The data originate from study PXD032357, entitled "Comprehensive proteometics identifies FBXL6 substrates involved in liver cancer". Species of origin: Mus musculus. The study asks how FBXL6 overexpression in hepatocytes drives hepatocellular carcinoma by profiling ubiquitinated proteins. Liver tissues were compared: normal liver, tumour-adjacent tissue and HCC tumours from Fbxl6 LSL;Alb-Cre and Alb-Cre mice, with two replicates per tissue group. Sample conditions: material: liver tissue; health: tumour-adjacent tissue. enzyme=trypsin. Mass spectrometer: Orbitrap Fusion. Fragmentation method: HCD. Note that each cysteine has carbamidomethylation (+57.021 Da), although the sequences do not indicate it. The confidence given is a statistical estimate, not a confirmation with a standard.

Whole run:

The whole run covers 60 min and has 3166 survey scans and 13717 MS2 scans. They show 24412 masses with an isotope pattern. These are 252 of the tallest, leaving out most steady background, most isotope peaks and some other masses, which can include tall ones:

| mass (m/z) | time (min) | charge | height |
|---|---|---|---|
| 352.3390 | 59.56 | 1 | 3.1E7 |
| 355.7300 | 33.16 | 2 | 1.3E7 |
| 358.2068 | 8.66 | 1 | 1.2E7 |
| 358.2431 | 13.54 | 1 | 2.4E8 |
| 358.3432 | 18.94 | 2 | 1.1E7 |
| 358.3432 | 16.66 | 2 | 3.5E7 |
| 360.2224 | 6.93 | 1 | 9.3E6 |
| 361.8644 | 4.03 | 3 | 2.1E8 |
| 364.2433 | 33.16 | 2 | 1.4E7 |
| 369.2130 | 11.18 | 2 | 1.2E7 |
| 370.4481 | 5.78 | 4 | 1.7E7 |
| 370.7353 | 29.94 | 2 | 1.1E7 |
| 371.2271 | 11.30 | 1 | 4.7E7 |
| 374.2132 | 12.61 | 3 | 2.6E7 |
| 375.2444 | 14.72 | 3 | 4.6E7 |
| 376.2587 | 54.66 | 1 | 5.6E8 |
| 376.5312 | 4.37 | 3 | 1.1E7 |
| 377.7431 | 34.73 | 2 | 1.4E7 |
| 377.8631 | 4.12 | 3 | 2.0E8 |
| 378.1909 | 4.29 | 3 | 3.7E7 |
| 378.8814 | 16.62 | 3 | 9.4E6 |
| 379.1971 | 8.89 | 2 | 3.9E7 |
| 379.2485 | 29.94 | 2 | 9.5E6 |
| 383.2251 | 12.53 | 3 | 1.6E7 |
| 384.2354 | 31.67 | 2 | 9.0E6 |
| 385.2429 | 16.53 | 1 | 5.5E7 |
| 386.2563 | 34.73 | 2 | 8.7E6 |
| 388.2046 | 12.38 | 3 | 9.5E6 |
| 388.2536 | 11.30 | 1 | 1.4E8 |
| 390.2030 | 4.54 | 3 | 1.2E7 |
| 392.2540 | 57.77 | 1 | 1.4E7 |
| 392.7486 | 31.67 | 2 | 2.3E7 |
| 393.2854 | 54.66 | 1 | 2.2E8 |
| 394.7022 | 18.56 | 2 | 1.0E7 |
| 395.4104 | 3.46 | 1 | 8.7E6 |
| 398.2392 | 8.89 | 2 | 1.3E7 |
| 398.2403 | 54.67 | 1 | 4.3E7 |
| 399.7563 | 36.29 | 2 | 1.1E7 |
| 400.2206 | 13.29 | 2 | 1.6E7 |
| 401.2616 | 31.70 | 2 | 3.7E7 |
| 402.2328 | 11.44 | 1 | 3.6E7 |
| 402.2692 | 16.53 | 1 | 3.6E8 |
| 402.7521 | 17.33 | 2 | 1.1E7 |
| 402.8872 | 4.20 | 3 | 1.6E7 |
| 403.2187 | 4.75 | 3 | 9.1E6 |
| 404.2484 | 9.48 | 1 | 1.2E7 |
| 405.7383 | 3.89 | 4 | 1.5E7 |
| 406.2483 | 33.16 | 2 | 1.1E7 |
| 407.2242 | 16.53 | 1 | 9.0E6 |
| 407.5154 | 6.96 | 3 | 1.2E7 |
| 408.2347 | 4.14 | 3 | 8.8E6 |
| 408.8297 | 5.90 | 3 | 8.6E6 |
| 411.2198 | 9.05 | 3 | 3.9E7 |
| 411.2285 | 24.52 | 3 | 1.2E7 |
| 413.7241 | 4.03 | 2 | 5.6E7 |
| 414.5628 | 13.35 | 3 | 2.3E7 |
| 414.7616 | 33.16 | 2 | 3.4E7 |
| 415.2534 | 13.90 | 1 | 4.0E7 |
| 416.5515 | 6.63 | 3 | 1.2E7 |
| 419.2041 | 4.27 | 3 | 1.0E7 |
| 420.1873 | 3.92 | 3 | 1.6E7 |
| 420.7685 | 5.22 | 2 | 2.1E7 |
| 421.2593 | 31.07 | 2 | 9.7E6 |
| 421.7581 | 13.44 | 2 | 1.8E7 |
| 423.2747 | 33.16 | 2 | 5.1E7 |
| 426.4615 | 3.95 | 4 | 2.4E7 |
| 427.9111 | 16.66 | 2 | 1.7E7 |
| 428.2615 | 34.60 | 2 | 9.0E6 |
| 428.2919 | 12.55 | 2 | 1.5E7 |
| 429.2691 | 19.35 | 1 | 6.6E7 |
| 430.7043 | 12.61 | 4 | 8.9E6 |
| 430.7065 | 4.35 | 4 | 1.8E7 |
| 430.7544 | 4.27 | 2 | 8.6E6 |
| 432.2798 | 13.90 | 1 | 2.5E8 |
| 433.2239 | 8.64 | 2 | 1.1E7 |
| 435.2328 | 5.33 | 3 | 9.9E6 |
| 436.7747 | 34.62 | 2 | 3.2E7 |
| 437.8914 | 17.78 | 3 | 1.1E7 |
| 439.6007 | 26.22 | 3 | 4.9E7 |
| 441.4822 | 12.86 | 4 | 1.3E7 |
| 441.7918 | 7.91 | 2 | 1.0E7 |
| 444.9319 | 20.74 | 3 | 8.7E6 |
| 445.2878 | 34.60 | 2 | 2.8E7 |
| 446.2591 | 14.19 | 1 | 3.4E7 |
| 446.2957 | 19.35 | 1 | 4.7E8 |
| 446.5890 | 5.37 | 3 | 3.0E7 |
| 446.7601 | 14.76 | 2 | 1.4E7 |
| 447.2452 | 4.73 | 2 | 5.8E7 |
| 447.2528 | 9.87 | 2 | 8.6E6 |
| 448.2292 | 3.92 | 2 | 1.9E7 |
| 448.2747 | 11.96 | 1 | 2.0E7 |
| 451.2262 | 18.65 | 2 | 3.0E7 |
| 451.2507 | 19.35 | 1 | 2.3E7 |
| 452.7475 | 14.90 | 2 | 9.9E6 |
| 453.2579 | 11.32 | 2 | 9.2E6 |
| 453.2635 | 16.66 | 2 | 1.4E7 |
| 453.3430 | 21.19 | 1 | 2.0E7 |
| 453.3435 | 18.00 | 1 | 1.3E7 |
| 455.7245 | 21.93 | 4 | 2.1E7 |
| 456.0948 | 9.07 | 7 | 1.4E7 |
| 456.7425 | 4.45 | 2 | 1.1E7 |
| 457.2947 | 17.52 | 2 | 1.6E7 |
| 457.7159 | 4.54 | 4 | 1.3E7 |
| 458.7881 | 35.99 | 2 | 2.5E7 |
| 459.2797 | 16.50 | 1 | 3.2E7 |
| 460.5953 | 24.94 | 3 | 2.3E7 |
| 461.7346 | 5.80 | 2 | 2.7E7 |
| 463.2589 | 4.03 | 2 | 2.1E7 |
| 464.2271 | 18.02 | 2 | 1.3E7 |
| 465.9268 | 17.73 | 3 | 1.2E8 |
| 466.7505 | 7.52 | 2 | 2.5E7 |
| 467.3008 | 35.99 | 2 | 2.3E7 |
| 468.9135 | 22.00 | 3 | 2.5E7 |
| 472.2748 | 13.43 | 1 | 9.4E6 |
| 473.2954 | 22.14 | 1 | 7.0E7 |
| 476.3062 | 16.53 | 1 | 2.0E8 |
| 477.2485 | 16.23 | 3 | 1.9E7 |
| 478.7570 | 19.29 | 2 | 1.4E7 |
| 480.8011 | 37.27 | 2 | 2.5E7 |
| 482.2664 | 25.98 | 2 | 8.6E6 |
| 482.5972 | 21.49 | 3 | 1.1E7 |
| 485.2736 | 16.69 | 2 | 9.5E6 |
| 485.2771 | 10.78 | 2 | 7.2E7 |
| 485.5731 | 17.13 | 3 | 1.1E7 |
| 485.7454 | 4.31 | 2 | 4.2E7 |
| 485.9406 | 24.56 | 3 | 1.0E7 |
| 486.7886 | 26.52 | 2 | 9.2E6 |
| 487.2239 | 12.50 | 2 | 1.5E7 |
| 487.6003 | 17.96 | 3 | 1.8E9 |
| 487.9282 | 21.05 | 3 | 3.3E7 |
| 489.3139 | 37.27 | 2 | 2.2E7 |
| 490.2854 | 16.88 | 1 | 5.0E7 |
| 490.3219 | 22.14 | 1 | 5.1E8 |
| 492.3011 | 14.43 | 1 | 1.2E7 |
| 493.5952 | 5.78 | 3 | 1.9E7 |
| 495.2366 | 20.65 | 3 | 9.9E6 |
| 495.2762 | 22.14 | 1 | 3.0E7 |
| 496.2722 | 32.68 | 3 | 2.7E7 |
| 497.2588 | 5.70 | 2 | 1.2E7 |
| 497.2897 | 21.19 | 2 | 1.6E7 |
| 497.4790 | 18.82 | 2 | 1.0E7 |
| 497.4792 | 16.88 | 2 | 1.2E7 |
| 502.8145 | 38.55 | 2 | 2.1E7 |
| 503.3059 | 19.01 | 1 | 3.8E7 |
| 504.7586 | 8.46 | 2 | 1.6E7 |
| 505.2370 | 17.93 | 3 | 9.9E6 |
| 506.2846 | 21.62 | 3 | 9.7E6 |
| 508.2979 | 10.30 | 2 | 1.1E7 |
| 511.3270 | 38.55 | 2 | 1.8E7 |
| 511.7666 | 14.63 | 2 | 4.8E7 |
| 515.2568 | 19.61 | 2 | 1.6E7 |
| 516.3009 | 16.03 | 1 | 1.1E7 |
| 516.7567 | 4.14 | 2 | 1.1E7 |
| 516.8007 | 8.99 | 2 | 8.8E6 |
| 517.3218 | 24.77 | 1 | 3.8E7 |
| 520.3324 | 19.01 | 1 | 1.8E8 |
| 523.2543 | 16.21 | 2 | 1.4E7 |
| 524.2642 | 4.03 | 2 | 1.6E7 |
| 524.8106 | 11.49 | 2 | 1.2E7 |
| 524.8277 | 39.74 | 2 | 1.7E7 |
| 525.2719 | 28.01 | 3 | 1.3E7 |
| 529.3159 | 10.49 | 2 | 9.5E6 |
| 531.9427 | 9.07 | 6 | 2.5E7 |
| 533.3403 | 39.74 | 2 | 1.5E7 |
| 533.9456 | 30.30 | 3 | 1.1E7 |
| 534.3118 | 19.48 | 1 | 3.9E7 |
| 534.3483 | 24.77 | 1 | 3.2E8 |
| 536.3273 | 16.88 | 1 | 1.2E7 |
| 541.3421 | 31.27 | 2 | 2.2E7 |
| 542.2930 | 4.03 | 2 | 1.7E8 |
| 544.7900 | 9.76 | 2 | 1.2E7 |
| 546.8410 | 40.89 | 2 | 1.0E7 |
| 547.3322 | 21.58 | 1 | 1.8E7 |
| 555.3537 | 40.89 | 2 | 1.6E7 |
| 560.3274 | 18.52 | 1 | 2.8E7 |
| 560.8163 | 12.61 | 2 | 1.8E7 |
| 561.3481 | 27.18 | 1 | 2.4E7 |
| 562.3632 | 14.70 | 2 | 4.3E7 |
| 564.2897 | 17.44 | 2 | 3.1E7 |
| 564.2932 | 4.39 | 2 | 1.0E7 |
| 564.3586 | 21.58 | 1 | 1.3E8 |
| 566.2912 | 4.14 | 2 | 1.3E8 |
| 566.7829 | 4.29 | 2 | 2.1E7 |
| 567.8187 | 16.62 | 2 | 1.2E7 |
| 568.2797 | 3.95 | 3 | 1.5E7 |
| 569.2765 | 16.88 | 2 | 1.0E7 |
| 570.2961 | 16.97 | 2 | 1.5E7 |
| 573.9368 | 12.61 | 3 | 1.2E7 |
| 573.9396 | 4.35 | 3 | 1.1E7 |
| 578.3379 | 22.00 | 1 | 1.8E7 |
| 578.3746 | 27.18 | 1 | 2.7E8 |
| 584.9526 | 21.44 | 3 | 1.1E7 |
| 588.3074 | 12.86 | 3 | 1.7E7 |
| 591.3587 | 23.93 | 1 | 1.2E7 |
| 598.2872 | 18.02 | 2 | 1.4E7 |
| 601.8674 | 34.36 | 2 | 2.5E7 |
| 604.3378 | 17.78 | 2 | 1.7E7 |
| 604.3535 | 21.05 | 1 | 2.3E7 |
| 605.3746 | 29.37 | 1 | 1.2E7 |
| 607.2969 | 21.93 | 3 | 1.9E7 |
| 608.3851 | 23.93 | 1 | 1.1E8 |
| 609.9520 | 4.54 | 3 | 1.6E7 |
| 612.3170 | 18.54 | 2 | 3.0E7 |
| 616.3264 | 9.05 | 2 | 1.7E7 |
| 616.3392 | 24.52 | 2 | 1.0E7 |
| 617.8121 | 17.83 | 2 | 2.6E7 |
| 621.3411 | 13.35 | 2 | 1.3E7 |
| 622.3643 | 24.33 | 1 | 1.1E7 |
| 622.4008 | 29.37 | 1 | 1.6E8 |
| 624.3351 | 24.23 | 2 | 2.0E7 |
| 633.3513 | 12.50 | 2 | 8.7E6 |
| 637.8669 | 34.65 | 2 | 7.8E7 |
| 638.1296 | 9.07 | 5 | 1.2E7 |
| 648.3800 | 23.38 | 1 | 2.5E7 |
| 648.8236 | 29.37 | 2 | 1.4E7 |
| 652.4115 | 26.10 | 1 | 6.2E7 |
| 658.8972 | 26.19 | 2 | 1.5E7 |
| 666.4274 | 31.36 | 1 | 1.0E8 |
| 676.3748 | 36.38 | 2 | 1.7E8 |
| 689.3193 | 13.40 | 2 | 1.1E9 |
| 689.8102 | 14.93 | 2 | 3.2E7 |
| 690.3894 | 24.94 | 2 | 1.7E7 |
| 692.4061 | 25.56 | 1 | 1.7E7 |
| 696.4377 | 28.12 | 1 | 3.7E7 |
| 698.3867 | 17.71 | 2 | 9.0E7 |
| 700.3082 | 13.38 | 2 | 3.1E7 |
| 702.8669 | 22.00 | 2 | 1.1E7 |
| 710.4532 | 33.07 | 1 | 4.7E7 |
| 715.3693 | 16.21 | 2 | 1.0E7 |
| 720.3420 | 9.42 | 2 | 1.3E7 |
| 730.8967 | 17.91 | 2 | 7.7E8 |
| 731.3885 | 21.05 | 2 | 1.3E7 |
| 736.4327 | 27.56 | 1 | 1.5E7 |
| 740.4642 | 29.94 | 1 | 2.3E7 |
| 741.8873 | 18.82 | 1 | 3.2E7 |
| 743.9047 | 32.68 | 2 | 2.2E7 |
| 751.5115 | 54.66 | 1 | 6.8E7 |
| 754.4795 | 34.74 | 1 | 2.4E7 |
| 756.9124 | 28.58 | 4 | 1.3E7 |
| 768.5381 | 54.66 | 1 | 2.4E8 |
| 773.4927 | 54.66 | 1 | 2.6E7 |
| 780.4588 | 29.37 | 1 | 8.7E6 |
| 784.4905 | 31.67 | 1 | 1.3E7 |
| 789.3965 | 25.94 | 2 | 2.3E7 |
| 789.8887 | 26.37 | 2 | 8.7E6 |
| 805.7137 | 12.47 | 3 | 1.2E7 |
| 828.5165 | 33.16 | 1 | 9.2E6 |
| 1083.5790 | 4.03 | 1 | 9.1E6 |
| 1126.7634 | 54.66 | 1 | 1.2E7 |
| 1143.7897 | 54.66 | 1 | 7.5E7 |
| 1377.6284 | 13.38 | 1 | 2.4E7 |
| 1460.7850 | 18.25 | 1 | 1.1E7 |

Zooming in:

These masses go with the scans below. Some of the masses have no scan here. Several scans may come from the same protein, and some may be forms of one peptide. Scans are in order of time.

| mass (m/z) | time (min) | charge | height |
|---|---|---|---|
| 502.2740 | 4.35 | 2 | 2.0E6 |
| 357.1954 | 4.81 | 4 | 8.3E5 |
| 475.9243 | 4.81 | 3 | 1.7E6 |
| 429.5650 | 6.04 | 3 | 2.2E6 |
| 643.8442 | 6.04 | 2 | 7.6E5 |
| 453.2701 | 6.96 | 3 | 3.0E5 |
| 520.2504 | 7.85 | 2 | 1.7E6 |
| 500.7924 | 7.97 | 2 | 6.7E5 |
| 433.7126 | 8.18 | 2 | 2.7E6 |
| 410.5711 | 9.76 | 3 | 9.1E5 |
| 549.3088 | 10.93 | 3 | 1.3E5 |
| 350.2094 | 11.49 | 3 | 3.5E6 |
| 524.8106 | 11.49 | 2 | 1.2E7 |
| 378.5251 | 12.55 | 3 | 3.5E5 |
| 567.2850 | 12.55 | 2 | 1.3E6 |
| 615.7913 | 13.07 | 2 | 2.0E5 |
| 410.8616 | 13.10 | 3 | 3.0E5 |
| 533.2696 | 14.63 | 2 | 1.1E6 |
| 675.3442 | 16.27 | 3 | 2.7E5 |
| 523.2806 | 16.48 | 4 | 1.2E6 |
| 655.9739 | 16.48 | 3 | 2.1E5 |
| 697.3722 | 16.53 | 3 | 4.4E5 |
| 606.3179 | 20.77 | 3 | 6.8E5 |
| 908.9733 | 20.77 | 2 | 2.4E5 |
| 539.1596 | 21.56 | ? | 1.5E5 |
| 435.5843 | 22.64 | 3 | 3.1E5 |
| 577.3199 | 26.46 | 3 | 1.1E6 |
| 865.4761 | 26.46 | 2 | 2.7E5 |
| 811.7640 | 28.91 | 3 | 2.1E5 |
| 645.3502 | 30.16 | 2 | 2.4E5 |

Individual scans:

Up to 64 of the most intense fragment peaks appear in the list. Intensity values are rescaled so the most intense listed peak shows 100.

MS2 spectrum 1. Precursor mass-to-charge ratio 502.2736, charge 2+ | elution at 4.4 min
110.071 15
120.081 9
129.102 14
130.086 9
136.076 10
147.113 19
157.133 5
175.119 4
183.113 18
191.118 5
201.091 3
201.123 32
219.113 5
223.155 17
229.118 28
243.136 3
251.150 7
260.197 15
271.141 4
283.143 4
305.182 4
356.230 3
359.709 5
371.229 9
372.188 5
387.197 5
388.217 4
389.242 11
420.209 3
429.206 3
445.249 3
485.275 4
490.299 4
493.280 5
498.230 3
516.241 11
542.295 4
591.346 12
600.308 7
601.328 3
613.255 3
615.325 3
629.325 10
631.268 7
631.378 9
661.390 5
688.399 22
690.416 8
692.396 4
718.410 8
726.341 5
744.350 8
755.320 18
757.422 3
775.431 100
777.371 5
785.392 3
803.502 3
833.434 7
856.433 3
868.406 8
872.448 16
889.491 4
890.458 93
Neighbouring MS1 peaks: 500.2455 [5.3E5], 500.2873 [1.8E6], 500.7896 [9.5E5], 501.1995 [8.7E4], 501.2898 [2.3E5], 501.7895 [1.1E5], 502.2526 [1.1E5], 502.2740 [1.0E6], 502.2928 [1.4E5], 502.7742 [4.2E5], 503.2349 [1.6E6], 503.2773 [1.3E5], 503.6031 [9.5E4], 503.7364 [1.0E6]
Candidate: LDSGK[GG]ELK, 0.99
Source protein: Heat shock protein HSP 90-beta (Hsp90ab1, P11499)
Assignments:
- y1-H2O+, 129.102
- y1-NH3+, 130.086
- y1+, 147.113
- a2+, 201.123
- b2+, 229.118
- int(EL), 243.136
- y2+, 260.197
- y3-H2O+, 371.229
- int(K[GG]E), 372.188
- int(SGK[GG]), 387.197
- y6++, 388.217
- y3+, 389.242
- int(GK[GG]E), 429.206
- int(K[GG]EL), 485.275
- int(SGK[GG]E), 516.241
- int(GK[GG]EL), 542.295
- y4+, 631.378
- y5+, 688.399
- b6-H2O+, 726.341
- b6+, 744.350
- y6-H2O+, 757.422
- y6+, 775.431
- y7-H2O+, 872.448
- y7+, 890.458
Probable second peptide in the scan: HIGYDDSAK, charge 2, m/z 503.23; its peaks: b2+ 251.150, y3+ 305.182, y4+ 420.209, y7+ 755.320, y8+ 868.406

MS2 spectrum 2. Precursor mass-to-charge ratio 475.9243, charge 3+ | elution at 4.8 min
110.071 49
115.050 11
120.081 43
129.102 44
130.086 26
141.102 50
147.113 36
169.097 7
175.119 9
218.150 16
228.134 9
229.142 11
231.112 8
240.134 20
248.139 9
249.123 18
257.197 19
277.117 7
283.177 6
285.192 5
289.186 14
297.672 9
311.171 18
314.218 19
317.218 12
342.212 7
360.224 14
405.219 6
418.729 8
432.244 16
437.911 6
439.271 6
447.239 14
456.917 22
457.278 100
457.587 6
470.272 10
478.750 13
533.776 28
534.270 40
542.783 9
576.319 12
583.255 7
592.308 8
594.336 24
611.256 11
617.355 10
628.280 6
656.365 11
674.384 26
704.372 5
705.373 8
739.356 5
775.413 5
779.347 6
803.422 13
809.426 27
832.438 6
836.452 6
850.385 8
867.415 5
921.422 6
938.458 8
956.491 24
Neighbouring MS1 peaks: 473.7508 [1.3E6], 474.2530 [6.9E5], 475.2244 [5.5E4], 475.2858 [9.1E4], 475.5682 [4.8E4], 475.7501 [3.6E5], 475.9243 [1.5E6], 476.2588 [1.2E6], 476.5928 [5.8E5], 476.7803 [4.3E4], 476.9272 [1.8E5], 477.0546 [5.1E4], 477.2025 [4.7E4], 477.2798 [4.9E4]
Candidate: K[GG]VQFSQHPAAAK, 0.99
Source protein: Peptide-N(4)-(N-acetyl-beta-glucosaminyl)asparagine amidase (Ngly1, Q9JI78)
Assignments:
- imm H, 110.071
- imm F, 120.081
- y1-H2O+, 129.102
- y1-NH3+, 130.086
- int(PA-CO), 141.102
- y1+, 147.113
- int(PA), 169.097
- y2+, 218.150
- int(VQ), 228.134
- y5++, 229.142
- int(PAA), 240.134
- y3+, 289.186
- y6++, 297.672
- int(PAAA), 311.171
- a2+, 314.218
- b2+, 342.212
- y4+, 360.224
- y8++, 405.219
- y5+, 457.278
- b3+, 470.272
- y9++, 478.750
- b8++, 533.776
- y10-NH3++, 534.270
- y10++, 542.783
- y11++, 592.308
- y6+, 594.336
- b5+, 704.372
- y7-NH3+, 705.373
- y8+, 809.426
- b6+, 832.438
- y9+, 956.491

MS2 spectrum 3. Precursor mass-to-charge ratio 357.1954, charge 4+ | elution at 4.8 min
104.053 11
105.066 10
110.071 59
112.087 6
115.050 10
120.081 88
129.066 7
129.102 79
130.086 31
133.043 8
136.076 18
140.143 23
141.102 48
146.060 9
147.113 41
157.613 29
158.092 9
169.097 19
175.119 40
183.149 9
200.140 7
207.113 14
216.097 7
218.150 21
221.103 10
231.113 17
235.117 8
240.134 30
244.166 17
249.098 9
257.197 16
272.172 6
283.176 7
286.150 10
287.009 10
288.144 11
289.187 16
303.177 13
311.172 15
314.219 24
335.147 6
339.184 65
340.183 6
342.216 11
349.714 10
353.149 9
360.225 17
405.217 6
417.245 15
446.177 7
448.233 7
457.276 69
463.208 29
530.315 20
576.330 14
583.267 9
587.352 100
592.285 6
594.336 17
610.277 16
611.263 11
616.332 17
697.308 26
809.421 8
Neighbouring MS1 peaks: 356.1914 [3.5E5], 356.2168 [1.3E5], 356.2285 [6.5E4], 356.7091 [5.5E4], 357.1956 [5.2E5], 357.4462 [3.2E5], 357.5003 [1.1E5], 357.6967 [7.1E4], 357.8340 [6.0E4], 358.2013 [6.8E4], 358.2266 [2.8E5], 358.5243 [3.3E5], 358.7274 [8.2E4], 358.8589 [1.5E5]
Same neutral mass as scan 2, at another charge and at about the same time. Recurring here: scan 2's y1+, y2+, y3+, y4+, y5+, y6+, y8+ and y8++.
Candidate: K[GG]VQFSQHPAAAK, 0.99
Source protein: Peptide-N(4)-(N-acetyl-beta-glucosaminyl)asparagine amidase (Ngly1, Q9JI78)
Assignments:
- imm H, 110.071
- imm F, 120.081
- y1-H2O+, 129.102
- y1-NH3+, 130.086
- y1+, 147.113
- y2-H2O+, 200.140
- y2+, 218.150
- int(PAA), 240.134
- y3+, 289.187
- int(PAAA), 311.172
- a2+, 314.219
- b2+, 342.216
- y4+, 360.225
- y8++, 405.217
- y5+, 457.276
- y6+, 594.336
- y8+, 809.421

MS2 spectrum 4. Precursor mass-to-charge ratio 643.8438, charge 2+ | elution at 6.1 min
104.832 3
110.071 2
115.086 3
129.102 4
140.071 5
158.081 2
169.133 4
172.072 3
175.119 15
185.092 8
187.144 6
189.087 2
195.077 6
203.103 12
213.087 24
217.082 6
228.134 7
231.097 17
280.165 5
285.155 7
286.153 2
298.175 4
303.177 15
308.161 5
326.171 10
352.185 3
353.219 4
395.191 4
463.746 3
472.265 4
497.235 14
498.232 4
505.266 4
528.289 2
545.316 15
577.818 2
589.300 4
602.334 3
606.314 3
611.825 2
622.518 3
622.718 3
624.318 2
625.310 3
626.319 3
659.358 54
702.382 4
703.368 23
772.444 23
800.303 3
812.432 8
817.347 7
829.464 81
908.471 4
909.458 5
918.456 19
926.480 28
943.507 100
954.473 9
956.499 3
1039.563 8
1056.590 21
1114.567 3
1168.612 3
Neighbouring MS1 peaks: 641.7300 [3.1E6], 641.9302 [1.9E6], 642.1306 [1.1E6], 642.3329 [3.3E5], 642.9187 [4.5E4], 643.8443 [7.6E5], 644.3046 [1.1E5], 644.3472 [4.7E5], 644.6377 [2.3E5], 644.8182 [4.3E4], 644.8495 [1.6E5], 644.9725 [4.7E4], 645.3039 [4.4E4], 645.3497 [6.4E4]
Candidate: ETINGLNK[GG]QR, 0.99
Source protein: Peptide-N(4)-(N-acetyl-beta-glucosaminyl)asparagine amidase (Ngly1, Q9JI78)
Assignments:
- int(NG), 172.072
- y1+, 175.119
- a2+, 203.103
- b2-H2O+, 213.087
- int(IN), 228.134
- b2+, 231.097
- int(ING), 285.155
- y2-NH3+, 286.153
- y2+, 303.177
- b3-H2O+, 326.171
- y7-NH3++, 463.746
- b5-H2O+, 497.235
- y3-NH3+, 528.289
- y3+, 545.316
- y4+, 659.358
- y5+, 772.444
- y6-NH3+, 812.432
- y6+, 829.464
- y7-NH3+, 926.480
- y7+, 943.507
- y8-NH3+, 1039.563
- y8+, 1056.590

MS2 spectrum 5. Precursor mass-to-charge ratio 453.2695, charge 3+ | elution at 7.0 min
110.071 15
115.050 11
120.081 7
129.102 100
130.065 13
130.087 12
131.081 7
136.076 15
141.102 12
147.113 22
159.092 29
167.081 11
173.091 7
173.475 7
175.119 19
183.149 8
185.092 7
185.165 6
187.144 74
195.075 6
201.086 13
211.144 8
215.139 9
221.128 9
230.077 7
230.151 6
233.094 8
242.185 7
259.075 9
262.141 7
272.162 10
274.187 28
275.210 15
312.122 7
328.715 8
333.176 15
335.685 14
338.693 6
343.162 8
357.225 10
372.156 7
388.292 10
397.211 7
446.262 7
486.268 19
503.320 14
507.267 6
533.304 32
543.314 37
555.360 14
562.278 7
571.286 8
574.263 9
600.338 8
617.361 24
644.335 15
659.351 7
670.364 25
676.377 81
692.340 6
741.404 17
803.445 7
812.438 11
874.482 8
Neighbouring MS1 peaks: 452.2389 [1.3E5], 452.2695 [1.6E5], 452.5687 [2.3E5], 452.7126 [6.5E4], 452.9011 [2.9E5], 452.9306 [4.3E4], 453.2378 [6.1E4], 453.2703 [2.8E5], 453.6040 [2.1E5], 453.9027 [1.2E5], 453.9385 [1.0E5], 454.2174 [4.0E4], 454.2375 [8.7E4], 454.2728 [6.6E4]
Candidate: KLK[GG]AWNDIKK, 0.65 or K[GG]LKAWNDIKK, 0.35
Source protein: Large ribosomal subunit protein uL4 (Rpl4, Q9D8E6)
Assignments under the best match:
- y1-H2O+, 129.102
- y1-NH3+, 130.087
- y1+, 147.113
- imm W, 159.092
- b2+, 242.185
- y2+, 275.210
- int(NDI), 343.162
- y3+, 388.292
- y4+, 503.320
- b8-H2O++, 533.304
- b4+, 555.360
- y5-NH3+, 600.338
- y5+, 617.361
- y6+, 803.445
- y7+, 874.482

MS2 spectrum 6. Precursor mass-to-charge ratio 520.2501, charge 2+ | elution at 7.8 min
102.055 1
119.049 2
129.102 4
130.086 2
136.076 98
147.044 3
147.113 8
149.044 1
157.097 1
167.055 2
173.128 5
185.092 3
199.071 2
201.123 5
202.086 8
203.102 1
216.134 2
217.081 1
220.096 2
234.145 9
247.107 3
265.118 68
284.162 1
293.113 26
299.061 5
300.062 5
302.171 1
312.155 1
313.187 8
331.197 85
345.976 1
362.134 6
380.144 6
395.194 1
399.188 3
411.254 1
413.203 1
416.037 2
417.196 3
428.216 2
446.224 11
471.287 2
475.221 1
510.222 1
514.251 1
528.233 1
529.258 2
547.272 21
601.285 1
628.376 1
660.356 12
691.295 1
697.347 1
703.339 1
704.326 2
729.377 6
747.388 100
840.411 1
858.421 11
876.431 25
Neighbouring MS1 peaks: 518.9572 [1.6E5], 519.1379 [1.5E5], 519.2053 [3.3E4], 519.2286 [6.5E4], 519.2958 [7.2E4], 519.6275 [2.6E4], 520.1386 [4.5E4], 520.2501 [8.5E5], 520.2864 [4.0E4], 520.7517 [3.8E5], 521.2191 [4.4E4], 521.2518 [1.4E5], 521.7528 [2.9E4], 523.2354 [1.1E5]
Candidate: YESLTDPSK, 0.99
Source protein: Heat shock protein HSP 90-beta (Hsp90ab1, P11499) (or a close relative)
Assignments:
- imm E, 102.055
- y1-H2O+, 129.102
- y1-NH3+, 130.086
- imm Y, 136.076
- y1+, 147.113
- int(PS-CO), 157.097
- int(SL-CO), 173.128
- int(PS), 185.092
- int(ES-H2O), 199.071
- int(SL), 201.123
- y2-H2O+, 216.134
- int(ES), 217.081
- y2+, 234.145
- a2+, 265.118
- int(SLT-H2O), 284.162
- b2+, 293.113
- int(SLT), 302.171
- y3-H2O+, 313.187
- y3+, 331.197
- b3-H2O+, 362.134
- b3+, 380.144
- int(SLTD), 417.196
- y4-H2O+, 428.216
- y4+, 446.224
- b4-H2O+, 475.221
- y5-H2O+, 529.258
- y5+, 547.272
- y6+, 660.356
- b6-H2O+, 691.295
- y7-H2O+, 729.377
- y7+, 747.388
- y8-H2O+, 858.421
- y8+, 876.431

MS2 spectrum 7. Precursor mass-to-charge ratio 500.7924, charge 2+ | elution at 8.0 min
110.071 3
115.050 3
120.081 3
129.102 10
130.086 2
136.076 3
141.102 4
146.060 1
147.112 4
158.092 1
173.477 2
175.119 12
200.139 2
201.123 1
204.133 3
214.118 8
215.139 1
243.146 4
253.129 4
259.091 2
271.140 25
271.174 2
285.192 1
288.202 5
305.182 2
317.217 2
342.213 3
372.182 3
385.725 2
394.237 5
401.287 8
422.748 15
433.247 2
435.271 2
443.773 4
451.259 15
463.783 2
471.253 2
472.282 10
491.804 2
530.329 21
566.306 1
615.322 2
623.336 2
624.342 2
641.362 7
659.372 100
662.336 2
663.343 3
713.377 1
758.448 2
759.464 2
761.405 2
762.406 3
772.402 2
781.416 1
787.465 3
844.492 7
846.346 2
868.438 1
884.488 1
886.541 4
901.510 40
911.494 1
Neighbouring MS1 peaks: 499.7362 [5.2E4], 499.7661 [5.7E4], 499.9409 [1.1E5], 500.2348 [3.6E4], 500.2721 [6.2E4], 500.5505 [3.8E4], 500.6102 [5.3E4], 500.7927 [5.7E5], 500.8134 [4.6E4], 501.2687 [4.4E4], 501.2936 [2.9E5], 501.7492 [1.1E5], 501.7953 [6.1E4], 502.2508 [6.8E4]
Candidate: VK[GG]EELLR, 0.99
Source protein: Peptide-N(4)-(N-acetyl-beta-glucosaminyl)asparagine amidase (Ngly1, Q9JI78)
Assignments:
- y1-NH3+, 158.092
- y1+, 175.119
- int(EE), 259.091
- y2-NH3+, 271.174
- y2+, 288.202
- b2+, 342.213
- y3+, 401.287
- y6++, 451.259
- b3+, 471.253
- y4+, 530.329
- y5-H2O+, 641.362
- y5+, 659.372
- b5+, 713.377
- y6-NH3+, 884.488
- y6+, 901.510

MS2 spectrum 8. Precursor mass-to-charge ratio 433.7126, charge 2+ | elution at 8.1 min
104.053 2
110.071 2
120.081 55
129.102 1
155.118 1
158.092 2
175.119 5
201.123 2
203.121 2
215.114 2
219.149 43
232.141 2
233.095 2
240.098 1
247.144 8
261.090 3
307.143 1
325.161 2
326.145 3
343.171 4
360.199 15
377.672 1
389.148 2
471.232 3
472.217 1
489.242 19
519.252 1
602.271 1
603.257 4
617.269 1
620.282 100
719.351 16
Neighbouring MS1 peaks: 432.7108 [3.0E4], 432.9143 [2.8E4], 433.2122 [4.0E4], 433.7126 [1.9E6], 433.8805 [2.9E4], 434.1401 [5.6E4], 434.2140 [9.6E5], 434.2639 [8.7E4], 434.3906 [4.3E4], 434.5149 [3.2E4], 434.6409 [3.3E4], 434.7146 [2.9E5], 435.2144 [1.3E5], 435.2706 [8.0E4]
Candidate: FVMEQGR, 0.99
Source protein: Fructose-1,6-bisphosphatase 1 (Fbp1, Q9QXD6)
Assignments:
- imm M, 104.053
- imm F, 120.081
- y1-NH3+, 158.092
- y1+, 175.119
- y2-NH3+, 215.114
- a2+, 219.149
- y2+, 232.141
- int(ME-CO), 233.095
- b2+, 247.144
- int(ME), 261.090
- y3-NH3+, 343.171
- y3+, 360.199
- int(MEQ), 389.148
- y4-H2O+, 471.232
- y4-NH3+, 472.217
- y4+, 489.242
- y5-H2O+, 602.271
- y5-NH3+, 603.257
- y5+, 620.282
- y6+, 719.351

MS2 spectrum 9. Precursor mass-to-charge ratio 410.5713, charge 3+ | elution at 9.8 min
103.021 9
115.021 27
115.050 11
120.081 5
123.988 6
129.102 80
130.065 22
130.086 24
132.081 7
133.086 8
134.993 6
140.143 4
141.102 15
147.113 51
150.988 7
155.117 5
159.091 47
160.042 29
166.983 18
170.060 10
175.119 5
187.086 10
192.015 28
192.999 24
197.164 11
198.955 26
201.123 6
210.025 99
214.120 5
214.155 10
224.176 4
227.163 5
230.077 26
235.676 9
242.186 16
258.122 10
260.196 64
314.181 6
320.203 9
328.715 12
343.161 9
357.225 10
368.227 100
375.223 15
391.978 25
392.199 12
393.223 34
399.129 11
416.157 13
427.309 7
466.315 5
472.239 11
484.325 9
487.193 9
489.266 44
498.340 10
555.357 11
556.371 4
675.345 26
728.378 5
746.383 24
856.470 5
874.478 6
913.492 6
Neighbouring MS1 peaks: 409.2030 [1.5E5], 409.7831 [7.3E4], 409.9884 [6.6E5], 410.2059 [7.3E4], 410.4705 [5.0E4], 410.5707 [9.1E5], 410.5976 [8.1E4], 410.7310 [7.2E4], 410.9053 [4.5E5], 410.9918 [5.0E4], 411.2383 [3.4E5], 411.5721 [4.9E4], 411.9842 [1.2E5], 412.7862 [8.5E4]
Candidate: K[GG]LKAWNDIK, 0.60 or KLK[GG]AWNDIK, 0.40
Source protein: Large ribosomal subunit protein uL4 (Rpl4, Q9D8E6)
Assignments under the best match:
- y1-H2O+, 129.102
- y1-NH3+, 130.086
- y1+, 147.113
- imm W, 159.091
- y2-H2O+, 242.186
- y2+, 260.196
- int(NDI), 343.161
- y3+, 375.223
- int(WND), 416.157
- b3-H2O+, 466.315
- y4-NH3+, 472.239
- b3+, 484.325
- int(AWND), 487.193
- y4+, 489.266
- b4+, 555.357
- y5+, 675.345
- y6-H2O+, 728.378
- y6+, 746.383
- y7-H2O+, 856.470
- y7+, 874.478

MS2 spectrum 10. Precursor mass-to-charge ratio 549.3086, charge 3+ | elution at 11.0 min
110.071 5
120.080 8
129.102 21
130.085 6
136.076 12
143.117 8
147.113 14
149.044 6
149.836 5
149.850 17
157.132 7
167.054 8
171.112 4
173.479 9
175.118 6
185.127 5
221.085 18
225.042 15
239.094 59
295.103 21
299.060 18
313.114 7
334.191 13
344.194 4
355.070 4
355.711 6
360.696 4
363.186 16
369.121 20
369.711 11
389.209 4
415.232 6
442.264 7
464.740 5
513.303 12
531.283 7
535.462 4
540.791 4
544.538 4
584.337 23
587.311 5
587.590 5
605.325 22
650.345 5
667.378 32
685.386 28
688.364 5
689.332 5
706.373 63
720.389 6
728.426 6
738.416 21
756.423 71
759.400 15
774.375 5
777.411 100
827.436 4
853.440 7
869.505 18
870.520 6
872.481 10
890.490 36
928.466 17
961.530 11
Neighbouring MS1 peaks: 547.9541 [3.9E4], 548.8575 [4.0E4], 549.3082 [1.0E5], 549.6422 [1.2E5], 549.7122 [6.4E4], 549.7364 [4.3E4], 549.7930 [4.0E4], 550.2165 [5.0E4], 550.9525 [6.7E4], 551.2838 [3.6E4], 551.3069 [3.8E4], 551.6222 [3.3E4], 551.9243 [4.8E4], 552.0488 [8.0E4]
Candidate: KLEAAATALATK[GG]SEK, 0.99
Source protein: Large ribosomal subunit protein uL4 (Rpl4, Q9D8E6)
Assignments:
- y1-H2O+, 129.102
- y1-NH3+, 130.085
- y1+, 147.113
- int(AL-CO), 157.132
- int(AL), 185.127
- b7-H2O++, 334.191
- int(TK[GG]), 344.194
- y3+, 363.186
- b8-H2O++, 369.711
- y6++, 389.209
- int(ATK[GG]), 415.232
- b4+, 442.264
- b5+, 513.303
- b6+, 584.337
- y4-H2O+, 587.311
- y4+, 605.325
- b7-H2O+, 667.378
- b7+, 685.386
- y5-H2O+, 688.364
- y5+, 706.373
- a8+, 728.426
- b8-H2O+, 738.416
- b8+, 756.423
- y14++, 759.400
- y6+, 777.411
- b9+, 869.505
- y7-H2O+, 872.481
- y7+, 890.490
- y8+, 961.530

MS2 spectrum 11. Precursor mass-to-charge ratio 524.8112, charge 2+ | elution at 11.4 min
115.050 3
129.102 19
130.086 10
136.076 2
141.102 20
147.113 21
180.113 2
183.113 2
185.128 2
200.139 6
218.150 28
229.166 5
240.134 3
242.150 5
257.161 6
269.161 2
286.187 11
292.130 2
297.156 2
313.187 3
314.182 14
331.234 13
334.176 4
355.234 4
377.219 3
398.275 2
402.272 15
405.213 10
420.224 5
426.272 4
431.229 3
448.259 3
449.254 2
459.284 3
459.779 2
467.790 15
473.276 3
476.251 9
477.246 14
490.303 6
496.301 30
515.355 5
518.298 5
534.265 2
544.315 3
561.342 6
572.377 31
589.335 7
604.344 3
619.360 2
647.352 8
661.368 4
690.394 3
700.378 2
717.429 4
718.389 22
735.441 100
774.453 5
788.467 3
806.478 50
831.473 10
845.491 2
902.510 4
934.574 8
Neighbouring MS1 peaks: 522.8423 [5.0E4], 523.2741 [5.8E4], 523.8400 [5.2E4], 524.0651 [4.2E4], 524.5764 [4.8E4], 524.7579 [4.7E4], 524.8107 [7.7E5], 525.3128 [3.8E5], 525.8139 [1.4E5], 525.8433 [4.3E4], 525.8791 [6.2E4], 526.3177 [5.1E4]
Candidate: K[GG]AYGLALAK, 0.99
Source protein: Transketolase (Tkt, P40142)
Assignments:
- y1-H2O+, 129.102
- y1-NH3+, 130.086
- imm Y, 136.076
- y1+, 147.113
- int(LA), 185.128
- y2-H2O+, 200.139
- y2+, 218.150
- int(GLA), 242.150
- a2+, 286.187
- int(AYG), 292.130
- b2-NH3+, 297.156
- b2+, 314.182
- y3+, 331.234
- int(YGL), 334.176
- int(GLAL), 355.234
- y4+, 402.272
- int(AYGL), 405.213
- a3+, 449.254
- b3+, 477.246
- y5+, 515.355
- b4+, 534.265
- y6+, 572.377
- a5+, 619.360
- b5+, 647.352
- a6+, 690.394
- b6-H2O+, 700.378
- b6+, 718.389
- y7+, 735.441
- y8+, 806.478
- b7+, 831.473
- b8+, 902.510

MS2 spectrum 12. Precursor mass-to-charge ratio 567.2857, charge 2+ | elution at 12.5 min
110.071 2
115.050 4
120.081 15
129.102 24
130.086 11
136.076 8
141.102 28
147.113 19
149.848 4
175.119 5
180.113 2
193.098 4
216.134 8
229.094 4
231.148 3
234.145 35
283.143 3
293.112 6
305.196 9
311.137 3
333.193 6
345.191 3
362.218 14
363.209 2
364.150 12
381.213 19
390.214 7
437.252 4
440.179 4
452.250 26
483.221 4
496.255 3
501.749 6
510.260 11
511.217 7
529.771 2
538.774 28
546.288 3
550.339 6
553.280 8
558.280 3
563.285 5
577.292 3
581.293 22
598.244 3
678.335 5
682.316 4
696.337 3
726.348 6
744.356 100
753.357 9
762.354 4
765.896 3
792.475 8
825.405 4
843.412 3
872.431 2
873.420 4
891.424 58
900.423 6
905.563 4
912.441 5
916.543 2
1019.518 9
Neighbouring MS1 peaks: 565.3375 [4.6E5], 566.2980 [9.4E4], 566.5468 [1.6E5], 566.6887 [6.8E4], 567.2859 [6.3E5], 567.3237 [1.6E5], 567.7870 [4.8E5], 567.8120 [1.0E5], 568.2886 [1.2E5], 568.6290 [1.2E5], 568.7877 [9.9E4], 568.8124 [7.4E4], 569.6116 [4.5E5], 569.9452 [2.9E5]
Candidate: K[GG]FYEAFSK, 0.99
Source protein: Heat shock protein HSP 90-beta (Hsp90ab1, P11499)
Assignments:
- imm F, 120.081
- y1-H2O+, 129.102
- y1-NH3+, 130.086
- imm Y, 136.076
- y1+, 147.113
- y2-H2O+, 216.134
- y2+, 234.145
- int(FY-CO), 283.143
- int(YE), 293.112
- int(FY), 311.137
- a2+, 362.218
- int(YEA), 364.150
- y3+, 381.213
- b2+, 390.214
- int(FYE), 440.179
- y4+, 452.250
- int(FYEA), 511.217
- b3+, 553.280
- p-H2O++, 558.280
- y5-H2O+, 563.285
- y5+, 581.293
- b4+, 682.316
- y6-H2O+, 726.348
- y6+, 744.356
- b5+, 753.357
- a6+, 872.431
- y7-H2O+, 873.420
- y7+, 891.424
- b6+, 900.423

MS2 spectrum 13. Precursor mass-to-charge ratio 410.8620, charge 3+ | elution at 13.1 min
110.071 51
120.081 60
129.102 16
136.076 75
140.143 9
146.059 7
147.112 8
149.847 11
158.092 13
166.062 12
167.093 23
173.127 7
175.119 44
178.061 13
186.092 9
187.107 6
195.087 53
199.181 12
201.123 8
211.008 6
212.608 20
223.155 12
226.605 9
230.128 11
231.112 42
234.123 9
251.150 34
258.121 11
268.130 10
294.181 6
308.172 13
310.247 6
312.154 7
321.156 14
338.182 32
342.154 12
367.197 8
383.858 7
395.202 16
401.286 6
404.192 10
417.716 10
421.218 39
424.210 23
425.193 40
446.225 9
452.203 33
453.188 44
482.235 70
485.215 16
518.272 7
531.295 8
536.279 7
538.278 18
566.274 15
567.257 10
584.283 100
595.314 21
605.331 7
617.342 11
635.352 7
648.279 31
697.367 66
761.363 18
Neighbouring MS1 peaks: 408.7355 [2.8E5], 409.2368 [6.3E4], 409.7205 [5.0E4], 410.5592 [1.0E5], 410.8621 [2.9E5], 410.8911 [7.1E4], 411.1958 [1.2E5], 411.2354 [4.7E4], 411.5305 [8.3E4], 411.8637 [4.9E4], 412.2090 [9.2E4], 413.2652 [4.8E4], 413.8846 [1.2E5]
Candidate: QFGHIYM[Oxidation]YR, 0.99
Source protein: Urocanate hydratase (Uroc1, Q8VC12)
Assignments:
- imm H, 110.071
- imm F, 120.081
- imm Y, 136.076
- y1-NH3+, 158.092
- y1+, 175.119
- b4-H2O++, 226.605
- b2-H2O+, 258.121
- int(GHI), 308.172
- y2-NH3+, 321.156
- y2+, 338.182
- int(FGH), 342.154
- y3-CH4SO+, 421.218
- b4-H2O+, 452.203
- b4-NH3+, 453.188
- y3+, 485.215
- b5-NH3+, 566.274
- y4-CH4SO+, 584.283
- y4+, 648.279
- y5-CH4SO+, 697.367
- y5+, 761.363

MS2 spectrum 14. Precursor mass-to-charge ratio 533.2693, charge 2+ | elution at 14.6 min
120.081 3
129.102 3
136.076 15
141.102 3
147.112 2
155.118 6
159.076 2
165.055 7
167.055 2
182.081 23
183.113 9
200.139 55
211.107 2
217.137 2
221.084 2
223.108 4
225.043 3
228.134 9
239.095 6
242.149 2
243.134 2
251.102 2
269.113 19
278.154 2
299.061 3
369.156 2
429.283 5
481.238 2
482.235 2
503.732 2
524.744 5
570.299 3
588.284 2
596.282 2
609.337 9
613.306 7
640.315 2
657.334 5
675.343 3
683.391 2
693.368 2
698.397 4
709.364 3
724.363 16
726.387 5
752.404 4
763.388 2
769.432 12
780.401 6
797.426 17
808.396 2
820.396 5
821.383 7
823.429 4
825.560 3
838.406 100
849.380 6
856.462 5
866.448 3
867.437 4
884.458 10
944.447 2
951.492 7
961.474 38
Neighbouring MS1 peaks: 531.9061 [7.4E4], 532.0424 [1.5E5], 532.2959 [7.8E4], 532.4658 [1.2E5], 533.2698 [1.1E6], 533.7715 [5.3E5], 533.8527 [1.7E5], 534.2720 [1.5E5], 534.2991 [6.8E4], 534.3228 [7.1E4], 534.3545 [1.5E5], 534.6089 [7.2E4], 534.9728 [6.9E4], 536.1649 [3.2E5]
Candidate: NIEK[GG]EYR, 0.35 or none of these, 0.65
Source protein: Adenylate cyclase type 2 (Adcy2, Q80TL1), if the peptide is right
Assignments:
- imm Y, 136.076
- a2+, 200.139
- b2-NH3+, 211.107
- b2+, 228.134
- y4+, 709.364
- y5-H2O+, 820.396
- y5-NH3+, 821.383
- y5+, 838.406
- y6+, 951.492

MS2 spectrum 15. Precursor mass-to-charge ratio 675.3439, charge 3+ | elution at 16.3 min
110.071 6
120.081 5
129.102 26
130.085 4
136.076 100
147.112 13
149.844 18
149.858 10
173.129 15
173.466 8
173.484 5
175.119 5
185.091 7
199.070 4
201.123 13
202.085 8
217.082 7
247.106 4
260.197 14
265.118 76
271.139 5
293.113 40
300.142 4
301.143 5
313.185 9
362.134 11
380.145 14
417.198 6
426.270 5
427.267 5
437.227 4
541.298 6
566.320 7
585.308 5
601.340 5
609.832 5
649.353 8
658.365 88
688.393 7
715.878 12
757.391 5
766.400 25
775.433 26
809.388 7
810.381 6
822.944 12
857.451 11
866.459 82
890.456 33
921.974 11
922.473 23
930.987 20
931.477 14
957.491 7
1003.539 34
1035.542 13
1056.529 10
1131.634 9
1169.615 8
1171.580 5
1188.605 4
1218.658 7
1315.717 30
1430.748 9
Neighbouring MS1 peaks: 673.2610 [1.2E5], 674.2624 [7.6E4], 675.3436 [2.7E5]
Relative to scan 1, the neutral mass is about 1020.48 Da heavier. Recurring here: that scan's y1+, y2+, y5+, y6+ and y7+.
Candidate: YESLTDPSKLDSGK[GG]ELK, 0.99
Source protein: Heat shock protein HSP 90-beta (Hsp90ab1, P11499)
Assignments:
- y1-H2O+, 129.102
- y1-NH3+, 130.085
- imm Y, 136.076
- y1+, 147.112
- int(SL-CO), 173.129
- int(PS), 185.091
- int(ES-H2O), 199.070
- int(SL), 201.123
- int(ES), 217.082
- y2+, 260.197
- a2+, 265.118
- b2+, 293.113
- int(PSK), 313.185
- b3-H2O+, 362.134
- b3+, 380.145
- int(SLTD), 417.198
- int(PSKL), 426.270
- int(PSKLD), 541.298
- y9++, 566.320
- y10++, 609.832
- y11-H2O++, 649.353
- y11++, 658.365
- y5+, 688.393
- y12++, 715.878
- y13-H2O++, 757.391
- y13++, 766.400
- y6+, 775.433
- b14-H2O++, 809.388
- y14++, 822.944
- y15-H2O++, 857.451
- y15++, 866.459
- y7+, 890.456
- y16-H2O++, 921.974
- y16-NH3++, 922.473
- y16++, 930.987
- y8+, 1003.539
- y9+, 1131.634
- y10+, 1218.658
- y11+, 1315.717
- y12+, 1430.748

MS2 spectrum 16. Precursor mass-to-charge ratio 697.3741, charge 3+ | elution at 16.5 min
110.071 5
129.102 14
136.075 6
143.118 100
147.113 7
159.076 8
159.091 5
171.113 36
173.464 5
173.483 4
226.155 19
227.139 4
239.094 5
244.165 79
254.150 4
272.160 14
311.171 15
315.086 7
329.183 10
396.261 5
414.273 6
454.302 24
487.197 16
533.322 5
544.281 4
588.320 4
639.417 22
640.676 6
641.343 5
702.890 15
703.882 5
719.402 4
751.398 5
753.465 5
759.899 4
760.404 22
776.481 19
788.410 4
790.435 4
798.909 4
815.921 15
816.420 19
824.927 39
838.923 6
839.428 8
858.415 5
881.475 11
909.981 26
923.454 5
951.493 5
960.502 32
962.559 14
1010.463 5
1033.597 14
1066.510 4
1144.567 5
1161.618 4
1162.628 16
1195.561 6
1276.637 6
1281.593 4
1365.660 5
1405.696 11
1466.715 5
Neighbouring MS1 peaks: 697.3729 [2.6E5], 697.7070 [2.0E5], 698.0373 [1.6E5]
Candidate: GITGIEDK[GG]EAWHGKPLPK, 0.99
Source protein: Transketolase (Tkt, P40142)
Assignments:
- imm H, 110.071
- y1-H2O+, 129.102
- a2+, 143.118
- y1+, 147.113
- int(TG), 159.076
- imm W, 159.091
- b2+, 171.113
- y2-H2O+, 226.155
- y2-NH3+, 227.139
- y2+, 244.165
- b3-H2O+, 254.150
- b3+, 272.160
- b4-H2O+, 311.171
- b4+, 329.183
- int(GKPL), 396.261
- y4+, 454.302
- y6+, 639.417
- y11++, 702.890
- y12-H2O++, 751.398
- y12++, 760.404
- y7+, 776.481
- y13-H2O++, 815.921
- y13-NH3++, 816.420
- y13++, 824.927
- y14++, 881.475
- y15++, 909.981
- y16-H2O++, 951.493
- y16++, 960.502
- y8+, 962.559
- y9+, 1033.597
- y10+, 1162.628

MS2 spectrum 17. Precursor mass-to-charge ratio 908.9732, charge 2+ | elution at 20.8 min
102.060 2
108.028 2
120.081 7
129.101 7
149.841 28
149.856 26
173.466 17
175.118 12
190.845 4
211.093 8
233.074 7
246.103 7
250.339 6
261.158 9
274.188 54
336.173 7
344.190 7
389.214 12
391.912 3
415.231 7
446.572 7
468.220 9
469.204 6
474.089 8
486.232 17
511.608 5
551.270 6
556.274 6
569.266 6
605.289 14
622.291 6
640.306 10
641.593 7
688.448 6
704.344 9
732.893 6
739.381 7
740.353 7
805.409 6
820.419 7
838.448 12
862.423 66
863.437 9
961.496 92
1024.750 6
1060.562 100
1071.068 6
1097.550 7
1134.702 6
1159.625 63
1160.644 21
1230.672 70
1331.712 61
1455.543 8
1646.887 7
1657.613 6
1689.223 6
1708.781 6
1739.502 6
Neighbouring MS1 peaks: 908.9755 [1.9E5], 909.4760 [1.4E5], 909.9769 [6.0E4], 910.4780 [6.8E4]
Candidate: ENK[GG]TAVVVGTVTDDVR, 0.99
Source protein: Large ribosomal subunit protein eL18 (Rpl18, P35980)
Assignments:
- y1+, 175.118
- y2+, 274.188
- int(K[GG]T), 344.190
- y3+, 389.214
- int(K[GG]TA), 415.231
- b3-H2O+, 468.220
- b3-NH3+, 469.204
- b3+, 486.232
- b4-H2O+, 569.266
- y5+, 605.289
- b5-H2O+, 640.306
- y6+, 704.344
- b6-H2O+, 739.381
- b6-NH3+, 740.353
- y7+, 805.409
- b7-H2O+, 838.448
- y8+, 862.423
- y9+, 961.496
- y10+, 1060.562
- y11+, 1159.625
- y12+, 1230.672
- y13+, 1331.712

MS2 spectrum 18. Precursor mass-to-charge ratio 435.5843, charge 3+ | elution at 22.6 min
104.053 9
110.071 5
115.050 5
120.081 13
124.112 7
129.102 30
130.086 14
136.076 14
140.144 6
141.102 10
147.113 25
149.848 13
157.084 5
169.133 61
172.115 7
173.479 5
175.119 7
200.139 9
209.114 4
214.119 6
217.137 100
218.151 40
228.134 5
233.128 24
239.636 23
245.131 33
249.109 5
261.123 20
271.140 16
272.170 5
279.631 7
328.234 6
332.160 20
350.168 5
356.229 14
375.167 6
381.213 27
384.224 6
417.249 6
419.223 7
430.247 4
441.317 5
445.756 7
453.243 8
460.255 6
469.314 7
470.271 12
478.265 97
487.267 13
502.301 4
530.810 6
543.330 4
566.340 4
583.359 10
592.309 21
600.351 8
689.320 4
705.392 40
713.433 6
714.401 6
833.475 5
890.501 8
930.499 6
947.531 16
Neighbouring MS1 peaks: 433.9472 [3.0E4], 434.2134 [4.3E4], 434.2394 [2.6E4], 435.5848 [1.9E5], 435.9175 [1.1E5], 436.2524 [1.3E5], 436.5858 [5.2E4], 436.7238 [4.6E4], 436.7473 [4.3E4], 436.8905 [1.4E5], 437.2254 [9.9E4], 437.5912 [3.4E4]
Candidate: IMLK[GG]LNPYAK, 0.99
Source protein: Large ribosomal subunit protein uL4 (Rpl4, Q9D8E6)
Assignments:
- imm M, 104.053
- y1-H2O+, 129.102
- y1-NH3+, 130.086
- imm Y, 136.076
- y1+, 147.113
- y2-H2O+, 200.139
- a2+, 217.137
- y2+, 218.151
- int(LN), 228.134
- int(PY-CO), 233.128
- y4++, 239.636
- b2+, 245.131
- int(PY), 261.123
- int(LK[GG]-CO), 328.234
- int(PYA), 332.160
- int(LK[GG]), 356.229
- int(NPY), 375.167
- y3+, 381.213
- y4-H2O+, 460.255
- int(LK[GG]L), 469.314
- int(K[GG]LN), 470.271
- y4+, 478.265
- int(MLK[GG]), 487.267
- y8++, 530.810
- int(LK[GG]LN), 583.359
- y5+, 592.309
- b4+, 600.351
- y6+, 705.392
- b5+, 713.433
- y7-NH3+, 930.499
- y7+, 947.531

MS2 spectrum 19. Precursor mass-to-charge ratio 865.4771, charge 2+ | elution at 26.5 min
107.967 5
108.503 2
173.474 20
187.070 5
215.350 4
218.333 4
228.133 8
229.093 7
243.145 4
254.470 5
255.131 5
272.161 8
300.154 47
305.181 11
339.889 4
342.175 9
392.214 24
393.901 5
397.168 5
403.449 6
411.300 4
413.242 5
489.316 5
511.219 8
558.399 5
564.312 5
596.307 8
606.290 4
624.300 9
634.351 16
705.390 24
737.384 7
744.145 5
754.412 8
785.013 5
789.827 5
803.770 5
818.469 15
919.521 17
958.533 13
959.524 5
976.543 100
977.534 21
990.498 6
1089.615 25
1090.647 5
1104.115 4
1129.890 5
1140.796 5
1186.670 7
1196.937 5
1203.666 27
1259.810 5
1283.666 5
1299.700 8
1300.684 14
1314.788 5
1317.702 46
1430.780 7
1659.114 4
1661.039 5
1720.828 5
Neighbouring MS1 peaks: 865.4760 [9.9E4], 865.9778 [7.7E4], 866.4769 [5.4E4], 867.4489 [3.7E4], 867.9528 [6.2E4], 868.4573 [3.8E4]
Candidate: ADLINNLGTIAK[GG]SGTK, 0.99
Source protein: Heat shock protein HSP 90-beta (Hsp90ab1, P11499) (or a close relative)
Assignments:
- b2+, 187.070
- int(IN), 228.133
- int(NN), 229.093
- a3+, 272.161
- b3+, 300.154
- y3+, 305.181
- int(INN), 342.175
- y4+, 392.214
- b4+, 413.242
- b6-NH3+, 624.300
- y5+, 634.351
- y6+, 705.390
- b7-NH3+, 737.384
- b7+, 754.412
- y7+, 818.469
- y8+, 919.521
- y9-H2O+, 958.533
- y9-NH3+, 959.524
- y9+, 976.543
- y10+, 1089.615
- y11+, 1203.666
- y12-H2O+, 1299.700
- y12-NH3+, 1300.684
- y12+, 1317.702
- y13+, 1430.780

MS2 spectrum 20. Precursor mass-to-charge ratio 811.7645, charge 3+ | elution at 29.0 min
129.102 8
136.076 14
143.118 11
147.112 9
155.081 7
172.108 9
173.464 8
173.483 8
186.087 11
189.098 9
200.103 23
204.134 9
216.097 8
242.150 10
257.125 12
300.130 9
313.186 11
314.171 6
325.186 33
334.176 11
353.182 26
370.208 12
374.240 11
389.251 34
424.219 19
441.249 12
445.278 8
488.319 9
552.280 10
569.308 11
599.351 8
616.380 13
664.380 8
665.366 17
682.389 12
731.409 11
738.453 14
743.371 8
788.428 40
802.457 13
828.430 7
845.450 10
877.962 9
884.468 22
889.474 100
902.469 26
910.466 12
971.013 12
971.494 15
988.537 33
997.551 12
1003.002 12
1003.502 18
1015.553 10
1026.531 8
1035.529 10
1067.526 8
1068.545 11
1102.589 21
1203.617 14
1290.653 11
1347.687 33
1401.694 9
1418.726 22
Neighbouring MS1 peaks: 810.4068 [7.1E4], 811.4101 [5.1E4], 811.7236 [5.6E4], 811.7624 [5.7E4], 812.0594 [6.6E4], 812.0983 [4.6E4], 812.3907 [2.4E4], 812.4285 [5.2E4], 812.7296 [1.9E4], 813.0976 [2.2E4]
Candidate: QAGIAQLYGIAGSTNVTGDQVK[GG]K, 0.99
Source protein: Fructose-1,6-bisphosphatase 1 (Fbp1, Q9QXD6)
Assignments:
- y1-H2O+, 129.102
- imm Y, 136.076
- y1+, 147.112
- a2+, 172.108
- b2+, 200.103
- int(TN), 216.097
- int(QL), 242.150
- b3+, 257.125
- int(IAQ), 313.186
- int(LYG), 334.176
- b4-NH3+, 353.182
- b4+, 370.208
- y2+, 389.251
- b5-NH3+, 424.219
- b5+, 441.249
- y3+, 488.319
- b6-NH3+, 552.280
- b6+, 569.308
- y4-NH3+, 599.351
- y4+, 616.380
- b7-H2O+, 664.380
- b7-NH3+, 665.366
- b7+, 682.389
- y5+, 731.409
- y6+, 788.428
- b8-NH3+, 828.430
- b8+, 845.450
- b9-H2O+, 884.468
- y7+, 889.474
- b9+, 902.469
- y8+, 988.537
- b10-H2O+, 997.551
- b10+, 1015.553
- y9+, 1102.589
- y10+, 1203.617
- y11+, 1290.653
- y12+, 1347.687
- y13-NH3+, 1401.694
- y13+, 1418.726

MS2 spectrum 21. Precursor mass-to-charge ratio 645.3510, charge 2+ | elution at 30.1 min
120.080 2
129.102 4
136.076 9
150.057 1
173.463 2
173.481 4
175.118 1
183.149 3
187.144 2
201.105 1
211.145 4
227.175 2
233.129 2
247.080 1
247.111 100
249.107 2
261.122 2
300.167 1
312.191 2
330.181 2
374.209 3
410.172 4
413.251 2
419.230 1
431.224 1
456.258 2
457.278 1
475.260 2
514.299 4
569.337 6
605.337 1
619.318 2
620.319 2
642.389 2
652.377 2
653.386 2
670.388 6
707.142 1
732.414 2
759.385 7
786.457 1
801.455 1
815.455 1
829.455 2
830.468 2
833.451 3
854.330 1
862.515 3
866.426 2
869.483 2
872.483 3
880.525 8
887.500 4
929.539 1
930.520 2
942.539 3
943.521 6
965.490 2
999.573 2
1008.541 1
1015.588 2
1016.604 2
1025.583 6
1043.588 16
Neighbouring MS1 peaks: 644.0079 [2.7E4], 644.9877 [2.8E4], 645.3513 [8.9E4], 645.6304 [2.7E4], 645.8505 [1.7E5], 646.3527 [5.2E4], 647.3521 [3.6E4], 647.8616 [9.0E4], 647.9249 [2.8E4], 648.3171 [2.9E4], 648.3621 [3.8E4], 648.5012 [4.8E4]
Candidate: GVGK[GG]LTPLYPM, 0.99
Source protein: Selenocysteine lyase (Scly, Q9JLI6)
Assignments:
- a2+, 129.102
- imm Y, 136.076
- y1+, 150.057
- int(PL-CO), 183.149
- int(PL), 211.145
- int(YP-CO), 233.129
- y2+, 247.111
- int(YP), 261.122
- int(GK[GG]), 300.167
- int(LTP), 312.191
- int(PLY), 374.209
- y3+, 410.172
- int(GK[GG]L), 413.251
- b4+, 456.258
- int(K[GG]LT), 457.278
- int(GK[GG]LT), 514.299
- b5+, 569.337
- y5+, 620.319
- a6+, 642.389
- b6-H2O+, 652.377
- b6+, 670.388
- b8-H2O+, 862.515
- b8+, 880.525
- a9+, 1015.588
- b9-H2O+, 1025.583
- b9+, 1043.588

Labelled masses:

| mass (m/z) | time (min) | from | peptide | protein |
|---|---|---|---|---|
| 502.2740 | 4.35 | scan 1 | LDSGK[GG]ELK | Hsp90ab1 |
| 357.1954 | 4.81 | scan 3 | K[GG]VQFSQHPAAAK | Ngly1 |
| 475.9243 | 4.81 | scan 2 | K[GG]VQFSQHPAAAK | Ngly1 |
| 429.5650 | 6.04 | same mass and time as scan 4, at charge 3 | ETINGLNK[GG]QR | Ngly1 |
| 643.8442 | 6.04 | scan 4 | ETINGLNK[GG]QR | Ngly1 |
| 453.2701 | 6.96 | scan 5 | KLK[GG]AWNDIKK (site uncertain) | Rpl4 |
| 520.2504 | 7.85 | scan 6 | YESLTDPSK | Hsp90ab1 (or a close relative) |
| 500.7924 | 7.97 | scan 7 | VK[GG]EELLR | Ngly1 |
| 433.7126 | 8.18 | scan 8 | FVMEQGR | Fbp1 |
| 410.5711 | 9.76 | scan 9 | K[GG]LKAWNDIK (site uncertain) | Rpl4 |
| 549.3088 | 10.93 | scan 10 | KLEAAATALATK[GG]SEK | Rpl4 |
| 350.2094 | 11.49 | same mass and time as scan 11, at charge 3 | K[GG]AYGLALAK | Tkt |
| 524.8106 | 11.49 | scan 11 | K[GG]AYGLALAK | Tkt |
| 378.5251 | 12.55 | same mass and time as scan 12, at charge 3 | K[GG]FYEAFSK | Hsp90ab1 |
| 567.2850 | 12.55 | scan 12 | K[GG]FYEAFSK | Hsp90ab1 |
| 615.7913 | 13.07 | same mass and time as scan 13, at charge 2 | QFGHIYM[Oxidation]YR | Uroc1 |
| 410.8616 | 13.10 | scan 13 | QFGHIYM[Oxidation]YR | Uroc1 |
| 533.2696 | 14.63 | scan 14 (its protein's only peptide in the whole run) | NIEK[GG]EYR (only a guess) | Adcy2, if the peptide is right (rests on one peptide) |
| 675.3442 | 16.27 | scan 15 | YESLTDPSKLDSGK[GG]ELK | Hsp90ab1 |
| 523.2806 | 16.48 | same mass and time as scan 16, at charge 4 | GITGIEDK[GG]EAWHGKPLPK | Tkt |
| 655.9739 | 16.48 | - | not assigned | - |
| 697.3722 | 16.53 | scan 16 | GITGIEDK[GG]EAWHGKPLPK | Tkt |
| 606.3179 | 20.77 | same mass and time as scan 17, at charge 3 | ENK[GG]TAVVVGTVTDDVR | Rpl18 |
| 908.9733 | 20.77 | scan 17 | ENK[GG]TAVVVGTVTDDVR | Rpl18 |
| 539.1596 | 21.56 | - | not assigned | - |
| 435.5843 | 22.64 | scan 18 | IMLK[GG]LNPYAK | Rpl4 |
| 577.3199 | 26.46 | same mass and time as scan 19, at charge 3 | ADLINNLGTIAK[GG]SGTK | Hsp90ab1 (or a close relative) |
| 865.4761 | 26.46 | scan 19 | ADLINNLGTIAK[GG]SGTK | Hsp90ab1 (or a close relative) |
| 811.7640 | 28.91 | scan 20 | QAGIAQLYGIAGSTNVTGDQVK[GG]K | Fbp1 |
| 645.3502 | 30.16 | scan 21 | GVGK[GG]LTPLYPM | Scly |

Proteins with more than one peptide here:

- Scans 1, 6, 12, 15 and 19: 5 peptides of Heat shock protein HSP 90-beta (Hsp90ab1, P11499). These scans cover residues 56-72, 96-111 and 428-435 of its 724 residues. 2 of the peptides could also come from a close relative.
- Scans 2, 3, 4 and 7: 3 peptides of Peptide-N(4)-(N-acetyl-beta-glucosaminyl)asparagine amidase (Ngly1, Q9JI78). These scans cover residues 119-130 and 402-418 of its 651 residues.
- Scans 5, 9, 10 and 18: 4 peptides of Large ribosomal subunit protein uL4 (Rpl4, Q9D8E6). These scans cover residues 173-182, 324-333 and 353-367 of its 419 residues.
- Scans 8 and 20: 2 peptides of Fructose-1,6-bisphosphatase 1 (Fbp1, Q9QXD6). These scans cover residues 17-23 and 51-73 of its 338 residues.
- Scans 11 and 16: 2 peptides of Transketolase (Tkt, P40142). These scans cover residues 247-264 and 319-327 of its 623 residues.